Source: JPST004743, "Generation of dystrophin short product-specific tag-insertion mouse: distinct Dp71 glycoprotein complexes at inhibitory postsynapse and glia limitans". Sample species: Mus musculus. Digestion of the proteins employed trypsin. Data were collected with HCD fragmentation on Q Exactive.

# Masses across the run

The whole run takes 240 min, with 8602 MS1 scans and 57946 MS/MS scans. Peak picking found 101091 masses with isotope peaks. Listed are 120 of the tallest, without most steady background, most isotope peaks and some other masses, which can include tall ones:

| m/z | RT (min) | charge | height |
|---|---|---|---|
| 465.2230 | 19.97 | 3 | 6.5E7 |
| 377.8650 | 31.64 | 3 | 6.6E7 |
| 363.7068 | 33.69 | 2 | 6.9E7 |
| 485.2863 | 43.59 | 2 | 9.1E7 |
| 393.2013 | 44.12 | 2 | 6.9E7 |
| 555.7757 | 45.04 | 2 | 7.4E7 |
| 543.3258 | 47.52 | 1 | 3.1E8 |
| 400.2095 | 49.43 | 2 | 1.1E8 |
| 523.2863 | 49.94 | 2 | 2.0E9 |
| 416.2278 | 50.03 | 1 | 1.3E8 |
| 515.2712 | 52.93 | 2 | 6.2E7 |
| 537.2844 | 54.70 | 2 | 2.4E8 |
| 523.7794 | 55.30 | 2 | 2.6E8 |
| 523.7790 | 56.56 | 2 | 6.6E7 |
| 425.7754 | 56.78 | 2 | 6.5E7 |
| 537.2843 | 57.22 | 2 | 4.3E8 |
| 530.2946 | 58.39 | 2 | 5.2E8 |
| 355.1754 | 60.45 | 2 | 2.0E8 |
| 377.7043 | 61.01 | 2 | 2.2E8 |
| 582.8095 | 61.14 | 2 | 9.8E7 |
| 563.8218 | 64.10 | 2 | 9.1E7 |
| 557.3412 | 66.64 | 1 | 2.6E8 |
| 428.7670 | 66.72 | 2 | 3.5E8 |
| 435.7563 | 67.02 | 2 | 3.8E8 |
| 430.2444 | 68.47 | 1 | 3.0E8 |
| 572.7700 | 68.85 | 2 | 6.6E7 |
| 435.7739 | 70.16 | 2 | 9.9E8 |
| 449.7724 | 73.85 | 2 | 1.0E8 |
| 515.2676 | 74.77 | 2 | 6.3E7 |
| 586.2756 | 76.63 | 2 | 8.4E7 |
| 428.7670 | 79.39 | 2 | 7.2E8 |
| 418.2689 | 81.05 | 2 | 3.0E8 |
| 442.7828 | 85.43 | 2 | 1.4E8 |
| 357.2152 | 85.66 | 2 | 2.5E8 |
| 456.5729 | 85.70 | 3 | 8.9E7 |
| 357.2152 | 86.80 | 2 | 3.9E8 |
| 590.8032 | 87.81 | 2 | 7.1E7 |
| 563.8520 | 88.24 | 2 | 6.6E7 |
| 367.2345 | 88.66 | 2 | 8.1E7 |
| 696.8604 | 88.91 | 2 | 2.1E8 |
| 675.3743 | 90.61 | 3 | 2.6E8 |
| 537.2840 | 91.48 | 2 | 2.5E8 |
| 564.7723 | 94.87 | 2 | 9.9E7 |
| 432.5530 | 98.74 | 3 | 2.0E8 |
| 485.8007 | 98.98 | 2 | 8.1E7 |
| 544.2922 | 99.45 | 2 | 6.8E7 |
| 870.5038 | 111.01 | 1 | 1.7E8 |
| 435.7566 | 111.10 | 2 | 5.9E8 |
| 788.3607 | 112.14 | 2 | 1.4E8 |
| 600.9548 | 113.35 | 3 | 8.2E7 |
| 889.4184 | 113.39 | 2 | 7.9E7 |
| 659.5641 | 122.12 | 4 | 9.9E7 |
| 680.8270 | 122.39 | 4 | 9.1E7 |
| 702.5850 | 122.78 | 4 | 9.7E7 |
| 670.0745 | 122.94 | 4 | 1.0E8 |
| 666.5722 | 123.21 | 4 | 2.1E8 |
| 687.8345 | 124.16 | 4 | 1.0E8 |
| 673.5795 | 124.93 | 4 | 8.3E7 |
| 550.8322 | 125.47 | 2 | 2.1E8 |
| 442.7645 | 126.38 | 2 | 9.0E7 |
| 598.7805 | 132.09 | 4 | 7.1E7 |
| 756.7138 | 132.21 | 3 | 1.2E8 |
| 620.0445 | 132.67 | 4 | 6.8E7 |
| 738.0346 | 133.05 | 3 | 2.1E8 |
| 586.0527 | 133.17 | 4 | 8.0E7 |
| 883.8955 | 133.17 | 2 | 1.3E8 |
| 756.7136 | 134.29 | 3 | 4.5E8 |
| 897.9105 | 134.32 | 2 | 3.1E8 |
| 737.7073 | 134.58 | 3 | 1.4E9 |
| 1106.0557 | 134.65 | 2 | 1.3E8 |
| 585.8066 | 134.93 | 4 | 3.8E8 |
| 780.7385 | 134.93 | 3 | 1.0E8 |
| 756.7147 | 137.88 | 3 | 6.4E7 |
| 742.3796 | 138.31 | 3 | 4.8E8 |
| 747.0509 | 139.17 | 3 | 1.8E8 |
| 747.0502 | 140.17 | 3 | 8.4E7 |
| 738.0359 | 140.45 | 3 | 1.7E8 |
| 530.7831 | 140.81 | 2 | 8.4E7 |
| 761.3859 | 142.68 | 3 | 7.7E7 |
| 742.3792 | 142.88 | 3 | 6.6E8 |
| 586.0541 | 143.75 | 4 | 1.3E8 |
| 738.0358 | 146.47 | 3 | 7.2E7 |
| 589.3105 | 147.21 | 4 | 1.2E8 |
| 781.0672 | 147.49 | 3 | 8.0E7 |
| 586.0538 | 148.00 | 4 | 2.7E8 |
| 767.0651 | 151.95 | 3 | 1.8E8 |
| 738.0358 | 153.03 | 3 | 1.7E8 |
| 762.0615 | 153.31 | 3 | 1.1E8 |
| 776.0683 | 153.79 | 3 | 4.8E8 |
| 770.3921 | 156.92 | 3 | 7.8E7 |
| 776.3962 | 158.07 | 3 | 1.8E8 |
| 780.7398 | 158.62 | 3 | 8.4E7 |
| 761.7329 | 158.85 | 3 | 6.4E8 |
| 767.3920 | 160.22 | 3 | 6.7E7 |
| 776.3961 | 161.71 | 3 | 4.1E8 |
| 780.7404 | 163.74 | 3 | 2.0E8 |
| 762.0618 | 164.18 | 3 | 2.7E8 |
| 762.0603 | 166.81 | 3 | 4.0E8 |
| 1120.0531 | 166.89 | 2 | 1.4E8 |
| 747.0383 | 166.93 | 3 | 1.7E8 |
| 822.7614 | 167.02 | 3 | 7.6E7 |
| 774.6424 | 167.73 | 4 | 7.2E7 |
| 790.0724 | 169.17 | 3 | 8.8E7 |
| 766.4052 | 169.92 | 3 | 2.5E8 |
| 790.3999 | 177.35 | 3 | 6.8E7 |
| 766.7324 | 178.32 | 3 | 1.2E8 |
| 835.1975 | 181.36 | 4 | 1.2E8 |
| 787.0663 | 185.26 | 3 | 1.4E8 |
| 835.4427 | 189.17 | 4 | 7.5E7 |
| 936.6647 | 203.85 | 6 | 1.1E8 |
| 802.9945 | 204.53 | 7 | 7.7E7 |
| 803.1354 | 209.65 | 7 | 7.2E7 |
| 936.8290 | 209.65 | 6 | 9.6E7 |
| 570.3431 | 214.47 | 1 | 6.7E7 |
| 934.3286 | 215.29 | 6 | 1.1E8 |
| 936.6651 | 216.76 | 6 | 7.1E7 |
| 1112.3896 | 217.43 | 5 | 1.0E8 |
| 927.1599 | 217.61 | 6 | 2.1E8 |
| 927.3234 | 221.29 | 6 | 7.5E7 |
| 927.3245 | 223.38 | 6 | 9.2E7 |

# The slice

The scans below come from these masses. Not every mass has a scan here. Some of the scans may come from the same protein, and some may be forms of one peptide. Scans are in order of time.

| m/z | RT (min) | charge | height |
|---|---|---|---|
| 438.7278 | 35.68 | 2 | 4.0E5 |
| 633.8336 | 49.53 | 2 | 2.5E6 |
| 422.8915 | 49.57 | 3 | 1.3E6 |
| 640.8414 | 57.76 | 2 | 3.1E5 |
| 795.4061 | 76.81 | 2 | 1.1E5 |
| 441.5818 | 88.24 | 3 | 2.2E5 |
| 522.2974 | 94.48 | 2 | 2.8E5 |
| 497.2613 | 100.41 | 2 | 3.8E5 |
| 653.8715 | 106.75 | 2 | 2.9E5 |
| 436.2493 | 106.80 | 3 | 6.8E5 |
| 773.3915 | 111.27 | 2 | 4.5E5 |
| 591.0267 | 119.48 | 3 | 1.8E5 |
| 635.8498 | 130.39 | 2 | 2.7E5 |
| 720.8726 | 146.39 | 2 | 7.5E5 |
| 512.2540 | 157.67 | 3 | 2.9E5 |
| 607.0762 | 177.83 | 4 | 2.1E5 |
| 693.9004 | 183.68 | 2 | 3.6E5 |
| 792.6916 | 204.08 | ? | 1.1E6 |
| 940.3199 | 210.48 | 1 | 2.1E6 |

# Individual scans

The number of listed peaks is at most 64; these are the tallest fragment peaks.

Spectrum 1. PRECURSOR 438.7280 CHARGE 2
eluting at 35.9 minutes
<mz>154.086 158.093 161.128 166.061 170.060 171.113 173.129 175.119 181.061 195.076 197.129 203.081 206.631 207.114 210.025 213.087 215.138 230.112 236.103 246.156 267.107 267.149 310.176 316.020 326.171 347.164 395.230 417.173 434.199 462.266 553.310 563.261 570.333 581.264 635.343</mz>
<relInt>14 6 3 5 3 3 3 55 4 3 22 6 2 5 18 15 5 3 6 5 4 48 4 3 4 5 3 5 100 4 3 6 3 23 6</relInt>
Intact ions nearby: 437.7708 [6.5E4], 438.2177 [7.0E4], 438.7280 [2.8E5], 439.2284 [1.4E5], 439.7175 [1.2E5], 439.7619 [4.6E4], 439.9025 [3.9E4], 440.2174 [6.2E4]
Interpreted peaks: no assignments
ID: unassigned

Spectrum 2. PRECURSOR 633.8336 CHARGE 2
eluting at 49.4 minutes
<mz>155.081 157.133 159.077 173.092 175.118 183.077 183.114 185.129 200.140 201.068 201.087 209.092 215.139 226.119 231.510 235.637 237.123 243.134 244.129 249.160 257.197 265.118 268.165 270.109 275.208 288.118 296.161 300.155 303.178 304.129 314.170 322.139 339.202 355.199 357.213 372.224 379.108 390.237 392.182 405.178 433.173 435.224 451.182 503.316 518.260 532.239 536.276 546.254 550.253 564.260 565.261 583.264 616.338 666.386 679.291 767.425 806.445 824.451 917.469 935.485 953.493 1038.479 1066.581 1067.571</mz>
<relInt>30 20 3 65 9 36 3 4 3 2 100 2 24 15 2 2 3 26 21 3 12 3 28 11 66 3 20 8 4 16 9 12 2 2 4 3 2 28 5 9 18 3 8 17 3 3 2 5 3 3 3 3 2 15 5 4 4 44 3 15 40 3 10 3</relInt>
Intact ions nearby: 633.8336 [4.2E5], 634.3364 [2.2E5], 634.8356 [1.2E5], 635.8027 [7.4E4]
Interpreted peaks: 275.208 -> y2 +KK | 390.237 -> y3 +D | 503.316 -> y4 +I | 666.386 -> y5 +Y | 767.425 -> y6 +T | 824.451 -> y7 +G | 953.493 -> y8 +E | 1066.581 -> y9 +I | 201.087 -> b2 +EA | 314.170 -> b3 +I | 257.197 -> y2-H2O | 372.224 -> y3-H2O | 806.445 -> y7-H2O | 935.485 -> y8-H2O | 183.077 -> b2-H2O | 296.161 -> b3-H2O | 583.264 -> b6-H2O | 173.092 -> a2 | 157.133 -> internal-AI-CO | 159.077 -> internal-GT | 185.129 -> internal-AI | 215.139 -> internal-IE-CO | 237.123 -> internal-TY-CO | 243.134 -> internal-IE | 244.129 -> internal-DK | 265.118 -> internal-TY | 270.109 -> internal-EGT-H2O | 288.118 -> internal-EGT | 300.155 -> internal-IEG | 304.129 -> internal-GTY-H2O | 322.139 -> internal-GTY | 357.213 -> internal-IDK | 392.182 -> internal-YID | 435.224 -> internal-GTYI | 451.182 -> internal-EGTY
ID: EAIEGTYIDKK
Confidence: 0.99

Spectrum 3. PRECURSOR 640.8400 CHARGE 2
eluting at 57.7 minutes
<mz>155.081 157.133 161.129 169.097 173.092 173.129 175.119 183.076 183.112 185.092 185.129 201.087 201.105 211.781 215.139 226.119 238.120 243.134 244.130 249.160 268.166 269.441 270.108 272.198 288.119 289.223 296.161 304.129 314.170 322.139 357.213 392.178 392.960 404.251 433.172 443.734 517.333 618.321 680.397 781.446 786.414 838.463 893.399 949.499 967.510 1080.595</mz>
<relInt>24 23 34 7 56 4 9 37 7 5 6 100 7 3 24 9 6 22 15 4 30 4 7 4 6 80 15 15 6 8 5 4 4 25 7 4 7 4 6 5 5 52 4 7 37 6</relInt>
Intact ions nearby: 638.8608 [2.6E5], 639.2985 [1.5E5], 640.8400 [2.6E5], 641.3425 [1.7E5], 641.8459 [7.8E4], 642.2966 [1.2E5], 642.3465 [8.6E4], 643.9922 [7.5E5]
Compared with scan 2, this peptide measures about 14.01 Da heavier. Shared peaks include that scan's b2 and b3. Shifted by that mass: scan 2's y2 to 289.223, y3 to 404.251, y4 to 517.333, y5 to 680.397, y6 to 781.446.
Interpreted peaks: 161.129 -> y1 +K(+14.02) | 289.223 -> y2 +K | 404.251 -> y3 +D | 517.333 -> y4 +I | 680.397 -> y5 +Y | 781.446 -> y6 +T | 838.463 -> y7 +G | 967.510 -> y8 +E | 1080.595 -> y9 +I | 201.087 -> b2 +EA | 314.170 -> b3 +I | 272.198 -> y2-NH3 | 949.499 -> y8-H2O | 183.076 -> b2-H2O | 296.161 -> b3-H2O | 173.092 -> a2 | 157.133 -> internal-AI-CO | 185.129 -> internal-AI | 215.139 -> internal-IE-CO | 243.134 -> internal-IE | 244.130 -> internal-DK | 270.108 -> internal-EGT-H2O | 288.119 -> internal-EGT | 304.129 -> internal-GTY-H2O | 322.139 -> internal-GTY | 357.213 -> internal-IDK | 392.178 -> internal-YID
ID: EAIEGTYIDKK(+14.02)
Confidence: 0.75
Next best: EAIEGTYIDK(+14.02)K (prob. 0.15)
Positional isomers that this scan does not fully resolve.

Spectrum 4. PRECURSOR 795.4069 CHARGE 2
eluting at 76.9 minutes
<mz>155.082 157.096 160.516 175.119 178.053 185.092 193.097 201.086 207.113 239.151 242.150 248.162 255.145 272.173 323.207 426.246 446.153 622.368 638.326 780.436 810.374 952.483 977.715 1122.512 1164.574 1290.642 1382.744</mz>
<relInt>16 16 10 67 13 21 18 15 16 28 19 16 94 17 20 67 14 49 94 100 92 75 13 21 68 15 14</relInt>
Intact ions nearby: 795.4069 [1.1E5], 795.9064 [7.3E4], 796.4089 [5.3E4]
Interpreted peaks: 175.119 -> y1 +R | 272.173 -> y2 +P | 622.368 -> y6 | 780.436 -> y8 +SA | 952.483 -> y10 +GD | 1164.574 -> y12 +PD | 426.246 -> b4 | 638.326 -> b6 +PD | 810.374 -> b8 +GD | 1122.512 -> b12 | 255.145 -> y2-NH3 | 242.150 -> a3 | 155.082 -> internal-PG
ID: (+27.99)-AAVRPDGDSAPGPVPR
Confidence: 0.40

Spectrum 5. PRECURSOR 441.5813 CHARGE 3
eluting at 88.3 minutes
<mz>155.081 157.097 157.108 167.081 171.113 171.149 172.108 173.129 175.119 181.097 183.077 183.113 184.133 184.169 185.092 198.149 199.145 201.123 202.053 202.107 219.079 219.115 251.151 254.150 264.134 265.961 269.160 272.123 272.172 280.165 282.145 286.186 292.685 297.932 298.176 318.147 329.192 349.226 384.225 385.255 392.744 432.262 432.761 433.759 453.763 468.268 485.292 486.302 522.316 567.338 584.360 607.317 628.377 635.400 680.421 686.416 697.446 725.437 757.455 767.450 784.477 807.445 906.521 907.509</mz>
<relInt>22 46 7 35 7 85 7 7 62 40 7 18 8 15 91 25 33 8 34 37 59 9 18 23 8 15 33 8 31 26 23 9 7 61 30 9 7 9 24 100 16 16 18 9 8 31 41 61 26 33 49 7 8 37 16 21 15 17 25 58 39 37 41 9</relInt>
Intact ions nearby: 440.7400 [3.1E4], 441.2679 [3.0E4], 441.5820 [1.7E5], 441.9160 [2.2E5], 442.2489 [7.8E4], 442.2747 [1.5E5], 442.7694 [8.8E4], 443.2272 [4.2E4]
Interpreted peaks: 175.119 -> y1 +R | 385.255 -> y3 +PL | 522.316 -> y4 +H | 635.400 -> y5 +L | 807.445 -> y7 +GD | 906.521 -> y8 +V | 453.763 -> y8 2+ | 219.079 -> b2 +AM(+15.99) | 318.147 -> b3 +V | 157.108 -> y1-H2O | 155.081 -> b2-CH4SO | 254.150 -> b3-CH4SO | 272.123 -> internal-VGD
ID: AM(+15.99)VVVGDLHPLR
Confidence: 0.99

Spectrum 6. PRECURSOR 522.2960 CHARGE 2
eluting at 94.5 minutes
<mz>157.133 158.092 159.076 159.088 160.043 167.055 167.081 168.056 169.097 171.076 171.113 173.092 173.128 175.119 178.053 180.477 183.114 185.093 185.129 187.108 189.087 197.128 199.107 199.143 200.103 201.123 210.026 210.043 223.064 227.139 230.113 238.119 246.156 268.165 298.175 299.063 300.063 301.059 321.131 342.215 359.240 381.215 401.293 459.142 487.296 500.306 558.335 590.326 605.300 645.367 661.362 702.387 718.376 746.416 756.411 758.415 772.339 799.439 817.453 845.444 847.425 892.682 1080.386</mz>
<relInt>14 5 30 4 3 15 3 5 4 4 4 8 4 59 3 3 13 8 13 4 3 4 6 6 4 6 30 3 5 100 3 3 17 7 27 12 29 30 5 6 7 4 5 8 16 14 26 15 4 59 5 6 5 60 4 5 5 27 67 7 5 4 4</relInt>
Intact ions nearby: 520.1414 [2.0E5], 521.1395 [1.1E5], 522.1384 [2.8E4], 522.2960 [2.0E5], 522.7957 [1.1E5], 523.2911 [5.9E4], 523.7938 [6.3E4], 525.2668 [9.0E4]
Interpreted peaks: 175.119 -> y1 +R | 246.156 -> y2 +A | 359.240 -> y3 +L | 487.296 -> y4 +Q | 558.335 -> y5 +A | 645.367 -> y6 +S | 746.416 -> y7 +T | 817.453 -> y8 +A | 227.139 -> b2 +(+42.01)-AI | 298.175 -> b3 +A | 158.092 -> y1-NH3 | 342.215 -> y3-NH3 | 799.439 -> y8-H2O | 381.215 -> b4-H2O | 199.143 -> a2 | 157.133 -> internal-IA-CO | 159.076 -> internal-SA | 171.076 -> internal-TS-H2O | 173.092 -> internal-AT | 185.129 -> internal-IA | 189.087 -> internal-TS | 200.103 -> internal-AQ
ID: (+42.01)-AIATSAQLAR
Confidence: 0.99

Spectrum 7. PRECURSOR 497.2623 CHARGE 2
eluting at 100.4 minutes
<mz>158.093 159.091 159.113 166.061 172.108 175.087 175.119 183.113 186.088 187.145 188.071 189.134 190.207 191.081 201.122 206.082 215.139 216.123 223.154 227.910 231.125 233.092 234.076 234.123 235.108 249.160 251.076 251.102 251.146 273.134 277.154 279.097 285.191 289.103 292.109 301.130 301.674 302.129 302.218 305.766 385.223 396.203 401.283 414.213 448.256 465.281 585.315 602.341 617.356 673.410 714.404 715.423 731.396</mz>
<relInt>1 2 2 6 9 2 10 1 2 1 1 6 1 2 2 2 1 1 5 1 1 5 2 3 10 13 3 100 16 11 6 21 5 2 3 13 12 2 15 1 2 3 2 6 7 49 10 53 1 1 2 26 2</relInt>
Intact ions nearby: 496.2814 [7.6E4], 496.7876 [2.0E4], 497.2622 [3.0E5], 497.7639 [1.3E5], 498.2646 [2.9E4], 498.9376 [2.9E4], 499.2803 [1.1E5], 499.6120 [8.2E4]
Interpreted peaks: 189.134 -> y1 +R(+14.02) | 302.218 -> y2 +I | 465.281 -> y3 +Y | 602.341 -> y4 +H | 301.674 -> y4 2+ | 715.423 -> y5 +L | 279.097 -> b2 +DY | 172.108 -> y1-NH3 | 285.191 -> y2-NH3 | 448.256 -> y3-NH3 | 585.315 -> y4-NH3 | 251.102 -> a2 | 249.160 -> internal-YL-CO | 273.134 -> internal-HY-CO | 277.154 -> internal-YL | 301.130 -> internal-HY | 414.213 -> internal-YLH
ID: DYLHYIR(+14.02)
Confidence: 0.90

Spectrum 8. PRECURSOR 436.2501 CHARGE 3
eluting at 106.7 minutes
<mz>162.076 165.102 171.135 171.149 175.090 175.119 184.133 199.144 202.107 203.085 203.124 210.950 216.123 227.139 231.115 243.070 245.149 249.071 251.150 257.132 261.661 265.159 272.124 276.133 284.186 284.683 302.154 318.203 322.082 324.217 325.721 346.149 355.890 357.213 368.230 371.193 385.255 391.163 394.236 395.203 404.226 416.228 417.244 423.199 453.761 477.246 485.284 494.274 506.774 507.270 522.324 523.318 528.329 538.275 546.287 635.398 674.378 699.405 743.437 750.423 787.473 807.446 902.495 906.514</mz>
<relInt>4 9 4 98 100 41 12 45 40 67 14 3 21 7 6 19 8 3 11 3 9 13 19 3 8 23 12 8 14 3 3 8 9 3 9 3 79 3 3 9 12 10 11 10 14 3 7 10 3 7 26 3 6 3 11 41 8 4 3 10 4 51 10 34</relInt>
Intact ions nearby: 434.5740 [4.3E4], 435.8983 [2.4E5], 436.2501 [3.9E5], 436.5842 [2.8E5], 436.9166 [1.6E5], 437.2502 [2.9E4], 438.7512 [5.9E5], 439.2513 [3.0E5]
Relative to scan 5, this peptide measures about 15.99 Da lighter. The peaks in common include that scan's y1, y3, y5, y7, y8 and y8 2+. Shifted by that mass: that scan's b2 to 203.085, b3 to 302.154.
Interpreted peaks: 175.119 -> y1 +R | 385.255 -> y3 +PL | 261.661 -> y4 2+ +H | 635.398 -> y5 +L | 318.203 -> y5 2+ | 750.423 -> y6 +D | 807.446 -> y7 +G | 404.226 -> y7 2+ | 906.514 -> y8 +V | 453.761 -> y8 2+ | 203.085 -> b2 +AM | 302.154 -> b3 +V | 368.230 -> y3-NH3 | 175.090 -> a2 | 171.149 -> internal-VV-CO | 199.144 -> internal-VV | 231.115 -> internal-MV | 251.150 -> internal-LH | 272.124 -> internal-VGD | 371.193 -> internal-VVGD | 423.199 -> internal-GDLH
ID: AMVVVGDLHPLR
Confidence: 0.99
Probably mixed in: GAFQDLKELER (3+), giving 276.133 -> b3 | 417.244 -> y3 | 546.287 -> y4 | 674.378 -> y5 | 902.495 -> y7

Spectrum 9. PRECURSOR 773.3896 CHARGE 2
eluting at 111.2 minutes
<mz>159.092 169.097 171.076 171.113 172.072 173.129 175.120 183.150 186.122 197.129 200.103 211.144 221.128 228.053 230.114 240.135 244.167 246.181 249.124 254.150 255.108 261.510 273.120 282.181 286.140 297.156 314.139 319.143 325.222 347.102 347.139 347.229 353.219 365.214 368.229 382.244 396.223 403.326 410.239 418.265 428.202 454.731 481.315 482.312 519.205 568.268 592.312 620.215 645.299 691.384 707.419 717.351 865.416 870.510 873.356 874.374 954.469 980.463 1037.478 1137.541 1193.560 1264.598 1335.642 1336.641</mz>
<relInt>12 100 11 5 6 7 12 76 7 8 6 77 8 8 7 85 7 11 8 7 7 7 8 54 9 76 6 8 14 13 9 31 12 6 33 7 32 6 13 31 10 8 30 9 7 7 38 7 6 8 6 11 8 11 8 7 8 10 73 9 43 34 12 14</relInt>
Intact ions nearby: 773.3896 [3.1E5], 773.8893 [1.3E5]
Interpreted peaks: 175.120 -> y1 +R | 865.416 -> y7 | 1193.560 -> y10 +AEQ | 1264.598 -> y11 +A | 1335.642 -> y12 +A | 211.144 -> b2 +LP | 282.181 -> b3 +A | 353.219 -> b4 +A | 183.150 -> a2 | 325.222 -> a4 | 240.135 -> internal-PAA | 1336.641 -> y12 isotope
ID: LPAAAEQNKD(+14.02)TAM(+15.99)R
Confidence: 0.20
Next best: LPAAAEQNK(+14.02)DTAM(+15.99)R (prob. 0.15)
Positional isomers that this scan does not fully resolve.

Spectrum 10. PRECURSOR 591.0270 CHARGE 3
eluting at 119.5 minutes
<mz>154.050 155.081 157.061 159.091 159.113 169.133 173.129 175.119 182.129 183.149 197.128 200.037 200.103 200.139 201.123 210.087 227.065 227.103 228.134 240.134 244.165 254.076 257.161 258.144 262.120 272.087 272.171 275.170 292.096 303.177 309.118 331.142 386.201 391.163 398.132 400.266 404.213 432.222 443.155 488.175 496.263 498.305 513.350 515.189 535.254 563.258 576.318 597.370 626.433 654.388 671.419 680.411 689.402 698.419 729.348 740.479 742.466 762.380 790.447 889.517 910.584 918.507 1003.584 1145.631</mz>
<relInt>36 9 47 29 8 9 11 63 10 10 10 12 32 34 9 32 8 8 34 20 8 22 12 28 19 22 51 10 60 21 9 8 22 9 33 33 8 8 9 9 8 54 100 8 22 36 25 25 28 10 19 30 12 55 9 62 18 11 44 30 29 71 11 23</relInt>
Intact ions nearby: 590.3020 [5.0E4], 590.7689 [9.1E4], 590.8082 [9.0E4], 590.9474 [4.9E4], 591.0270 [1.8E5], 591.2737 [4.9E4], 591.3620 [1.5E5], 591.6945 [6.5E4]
Interpreted peaks: 175.119 -> y1 +R | 272.171 -> y2 +P | 400.266 -> y3 +K | 513.350 -> y4 +I | 626.433 -> y5 +I | 740.479 -> y6 +N | 910.584 -> y8 +GI | 498.305 -> b4 | 597.370 -> b5 +V | 698.419 -> b6 +T | 918.507 -> b8 +YG | 1145.631 -> b10 +IN | 680.411 -> b6-H2O
ID: RVLEVTYGINIIKPR
Confidence: 0.99

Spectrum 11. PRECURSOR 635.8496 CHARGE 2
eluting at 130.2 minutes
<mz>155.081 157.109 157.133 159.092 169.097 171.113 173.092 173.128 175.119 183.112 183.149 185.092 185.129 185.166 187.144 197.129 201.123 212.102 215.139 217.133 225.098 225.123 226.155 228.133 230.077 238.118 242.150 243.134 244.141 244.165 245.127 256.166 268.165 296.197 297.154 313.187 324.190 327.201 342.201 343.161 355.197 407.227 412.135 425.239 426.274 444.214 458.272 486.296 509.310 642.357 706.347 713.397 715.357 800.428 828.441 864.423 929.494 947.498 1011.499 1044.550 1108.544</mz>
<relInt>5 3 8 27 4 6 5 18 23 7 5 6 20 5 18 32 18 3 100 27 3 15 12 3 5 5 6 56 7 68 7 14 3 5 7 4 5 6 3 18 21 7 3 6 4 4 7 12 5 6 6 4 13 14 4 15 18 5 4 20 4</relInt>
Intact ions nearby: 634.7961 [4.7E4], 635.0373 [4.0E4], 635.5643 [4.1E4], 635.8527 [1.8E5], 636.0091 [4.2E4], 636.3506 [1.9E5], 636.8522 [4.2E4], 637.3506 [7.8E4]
Interpreted peaks: 244.165 -> y2 +PK | 486.296 -> y4 +LE | 715.357 -> y6 +ND | 828.441 -> y7 +L | 929.494 -> y8 +T | 243.134 -> b2 +EL | 342.201 -> b3 +V | 226.155 -> y2-H2O | 355.197 -> y3-H2O | 225.123 -> b2-H2O | 324.190 -> b3-H2O | 425.239 -> b4-H2O | 215.139 -> a2 | 173.128 -> internal-VT-CO | 183.112 -> internal-VT-H2O | 201.123 -> internal-VT | 228.133 -> internal-LN | 230.077 -> internal-ND | 343.161 -> internal-LND
ID: ELVTLNDLEPK
Confidence: 0.99

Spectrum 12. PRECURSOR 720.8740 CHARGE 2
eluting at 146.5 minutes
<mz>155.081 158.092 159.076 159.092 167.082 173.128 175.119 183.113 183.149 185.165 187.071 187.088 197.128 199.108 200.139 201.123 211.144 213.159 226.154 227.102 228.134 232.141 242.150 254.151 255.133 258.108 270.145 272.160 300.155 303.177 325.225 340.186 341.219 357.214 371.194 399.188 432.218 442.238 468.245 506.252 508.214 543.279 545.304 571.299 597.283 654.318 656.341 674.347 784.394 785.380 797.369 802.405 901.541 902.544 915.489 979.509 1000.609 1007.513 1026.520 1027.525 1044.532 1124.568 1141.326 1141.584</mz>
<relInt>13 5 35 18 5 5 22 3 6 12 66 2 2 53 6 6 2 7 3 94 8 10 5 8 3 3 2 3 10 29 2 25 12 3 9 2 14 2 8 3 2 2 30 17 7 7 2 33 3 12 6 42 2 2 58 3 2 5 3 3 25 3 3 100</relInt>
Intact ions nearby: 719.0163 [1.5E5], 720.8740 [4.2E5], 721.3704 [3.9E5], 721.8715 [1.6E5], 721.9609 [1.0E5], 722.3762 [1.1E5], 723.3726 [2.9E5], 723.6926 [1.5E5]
Interpreted peaks: 175.119 -> y1 +R | 232.141 -> y2 +G | 303.177 -> y3 +A | 432.218 -> y4 +E | 545.304 -> y5 +L | 674.347 -> y6 +E | 802.405 -> y7 +Q | 915.489 -> y8 +L | 1044.532 -> y9 +E | 1141.584 -> y10 +P | 571.299 -> y10 2+ | 187.071 -> b2 +DA | 300.155 -> b3 +L | 158.092 -> y1-NH3 | 656.341 -> y6-H2O | 784.394 -> y7-H2O | 785.380 -> y7-NH3 | 1026.520 -> y9-H2O | 1124.568 -> y10-NH3 | 159.076 -> a2 | 272.160 -> a3 | 183.149 -> internal-LP-CO | 199.108 -> internal-PE-CO | 211.144 -> internal-LP | 227.102 -> internal-PE | 242.150 -> internal-LQ | 258.108 -> internal-QE | 340.186 -> internal-LPE | 371.194 -> internal-ELQ | 468.245 -> internal-PELQ | 597.283 -> internal-PELQE | 1027.525 -> y9-H2O isotope
ID: DALPELQELEAGR
Confidence: 0.99

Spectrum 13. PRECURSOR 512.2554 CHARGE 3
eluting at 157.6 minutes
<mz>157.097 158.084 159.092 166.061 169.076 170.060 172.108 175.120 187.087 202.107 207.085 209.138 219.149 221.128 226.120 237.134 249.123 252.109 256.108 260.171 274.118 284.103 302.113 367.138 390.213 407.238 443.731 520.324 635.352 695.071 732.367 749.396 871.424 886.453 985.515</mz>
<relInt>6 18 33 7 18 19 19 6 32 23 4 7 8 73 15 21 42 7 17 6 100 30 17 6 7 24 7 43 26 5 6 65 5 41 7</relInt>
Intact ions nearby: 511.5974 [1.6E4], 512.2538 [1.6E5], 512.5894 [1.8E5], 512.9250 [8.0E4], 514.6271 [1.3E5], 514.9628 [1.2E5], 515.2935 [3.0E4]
Interpreted peaks: 260.171 -> y2 +AR(+14.02) | 407.238 -> y3 +F | 520.324 -> y4 +I | 635.352 -> y5 +D | 749.396 -> y6 +N | 886.453 -> y7 +H | 443.731 -> y7 2+ | 985.515 -> y8 +V | 302.113 -> b2 +DW | 172.108 -> y1-NH3 | 390.213 -> y3-NH3 | 732.367 -> y6-NH3 | 284.103 -> b2-H2O | 274.118 -> a2 | 209.138 -> internal-VH-CO | 221.128 -> internal-TF-CO | 237.134 -> internal-VH | 249.123 -> internal-TF | 252.109 -> internal-HN | 367.138 -> internal-HND | 159.092 -> Imm-W
ID: DWTFVHNDIFAR(+14.02)
Confidence: 0.85

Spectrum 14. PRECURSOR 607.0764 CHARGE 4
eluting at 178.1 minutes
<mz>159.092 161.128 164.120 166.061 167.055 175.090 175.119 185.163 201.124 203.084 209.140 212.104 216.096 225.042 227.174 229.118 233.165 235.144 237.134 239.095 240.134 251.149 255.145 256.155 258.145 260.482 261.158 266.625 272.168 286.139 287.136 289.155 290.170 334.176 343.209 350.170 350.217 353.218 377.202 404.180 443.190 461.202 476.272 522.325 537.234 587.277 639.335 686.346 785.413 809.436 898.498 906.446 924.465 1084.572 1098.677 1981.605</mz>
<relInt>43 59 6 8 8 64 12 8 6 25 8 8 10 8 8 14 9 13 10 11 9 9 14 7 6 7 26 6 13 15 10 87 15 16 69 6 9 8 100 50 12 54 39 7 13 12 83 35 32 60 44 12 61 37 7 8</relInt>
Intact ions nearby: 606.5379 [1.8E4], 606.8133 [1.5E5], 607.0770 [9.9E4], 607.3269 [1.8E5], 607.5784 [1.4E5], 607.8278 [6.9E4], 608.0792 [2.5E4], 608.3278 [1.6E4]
Interpreted peaks: 175.119 -> y1 +R | 272.168 -> y2 +P | 343.209 -> y3 +A | 587.277 -> y5 +ED | 686.346 -> y6 +V | 785.413 -> y7 +V | 898.498 -> y8 +L | 1084.572 -> y9 +W | 203.084 -> b2 +MA | 255.145 -> y2-NH3 | 175.090 -> a2 | 287.136 -> internal-ANT | 350.217 -> internal-LHV | 159.092 -> Imm-W
ID: MANTLLHVPNLHWLVVEDAPR
Confidence: 0.90

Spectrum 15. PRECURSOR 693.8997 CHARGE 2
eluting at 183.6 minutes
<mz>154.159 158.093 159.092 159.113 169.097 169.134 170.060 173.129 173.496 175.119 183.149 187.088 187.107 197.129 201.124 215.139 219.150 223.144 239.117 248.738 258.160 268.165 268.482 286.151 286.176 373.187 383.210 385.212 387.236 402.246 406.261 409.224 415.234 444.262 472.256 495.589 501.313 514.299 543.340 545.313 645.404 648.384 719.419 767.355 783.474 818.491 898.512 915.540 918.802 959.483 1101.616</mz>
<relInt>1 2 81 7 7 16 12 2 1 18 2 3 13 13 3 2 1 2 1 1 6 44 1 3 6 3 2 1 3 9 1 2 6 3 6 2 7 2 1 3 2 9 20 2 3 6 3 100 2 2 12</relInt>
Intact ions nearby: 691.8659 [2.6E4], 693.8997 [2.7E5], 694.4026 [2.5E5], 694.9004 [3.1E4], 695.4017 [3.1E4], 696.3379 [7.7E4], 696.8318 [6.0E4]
Interpreted peaks: 175.119 -> y1 +R | 402.246 -> y4 +GGL | 501.313 -> y5 +V | 648.384 -> y6 +F | 719.419 -> y7 +A | 818.491 -> y8 +V | 915.540 -> y9 +P | 1101.616 -> y10 +W | 187.107 -> b2 +VS | 286.176 -> b3 +V | 472.256 -> b4 +W | 158.093 -> y1-NH3 | 898.512 -> y9-NH3 | 169.097 -> b2-H2O | 268.165 -> b3-H2O | 159.113 -> a2 | 444.262 -> a4 | 169.134 -> internal-PV-CO | 197.129 -> internal-PV | 373.187 -> internal-SVW | 383.210 -> internal-VWP | 415.234 -> internal-PVAF | 514.299 -> internal-PVAFV | 159.092 -> Imm-W
ID: VSVWPVAFVGGLR
Confidence: 0.99

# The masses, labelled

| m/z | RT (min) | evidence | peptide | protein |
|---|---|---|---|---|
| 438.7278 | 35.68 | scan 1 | unknown | - |
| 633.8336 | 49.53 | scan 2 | EAIEGTYIDKK | Rps11 |
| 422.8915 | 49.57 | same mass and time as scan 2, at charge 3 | EAIEGTYIDKK | Rps11 |
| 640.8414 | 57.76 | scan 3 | EAIEGTYIDKK(+14.02) (site uncertain) | Rps11 |
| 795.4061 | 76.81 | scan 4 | (+27.99)-AAVRPDGDSAPGPVPR (only a guess) | Slx9, if the peptide is right |
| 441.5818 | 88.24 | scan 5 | AM(+15.99)VVVGDLHPLR | Slx9 |
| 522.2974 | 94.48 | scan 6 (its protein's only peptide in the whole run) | (+42.01)-AIATSAQLAR | Efs (rests on one peptide) |
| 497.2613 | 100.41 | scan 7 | DYLHYIR(+14.02) | Rps11 |
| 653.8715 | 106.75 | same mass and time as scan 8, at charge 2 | AMVVVGDLHPLR | Slx9 |
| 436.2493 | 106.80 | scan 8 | AMVVVGDLHPLR | Slx9 |
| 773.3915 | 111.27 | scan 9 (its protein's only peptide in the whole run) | LPAAAEQNKD(+14.02)TAM(+15.99)R (only a guess) | Sytl2, if the peptide is right (rests on one peptide) |
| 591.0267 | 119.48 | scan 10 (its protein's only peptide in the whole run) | RVLEVTYGINIIKPR | Lsg1 (rests on one peptide) |
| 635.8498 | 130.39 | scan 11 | ELVTLNDLEPK | B3gat1 |
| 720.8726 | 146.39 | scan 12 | DALPELQELEAGR | Slx9 |
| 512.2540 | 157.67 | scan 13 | DWTFVHNDIFAR(+14.02) | Slx9 |
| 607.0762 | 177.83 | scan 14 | MANTLLHVPNLHWLVVEDAPR | B3gat1 |
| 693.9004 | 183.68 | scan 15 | VSVWPVAFVGGLR | B3gat1 |
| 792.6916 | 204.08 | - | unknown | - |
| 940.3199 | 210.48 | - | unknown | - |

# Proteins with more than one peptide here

- Scans 2, 3 and 7: 2 peptides of Small ribosomal subunit protein uS17 (Rps11, P62281). These scans cover residues 49-59 and 91-97 of its 158 residues.
- Scans 5, 8, 12 and 13: 3 peptides of Ribosome biogenesis protein SLX9 homolog (Slx9, P58468). These scans cover residues 47-58 and 125-149 of its 219 residues. Scan 4 may belong here too.
- Scans 11, 14 and 15: 3 peptides of Galactosylgalactosylxylosylprotein 3-beta-glucuronosyltransferase 1 (B3gat1, Q9CW73). These scans cover residues 105-125, 214-226 and 290-300 of its 334 residues.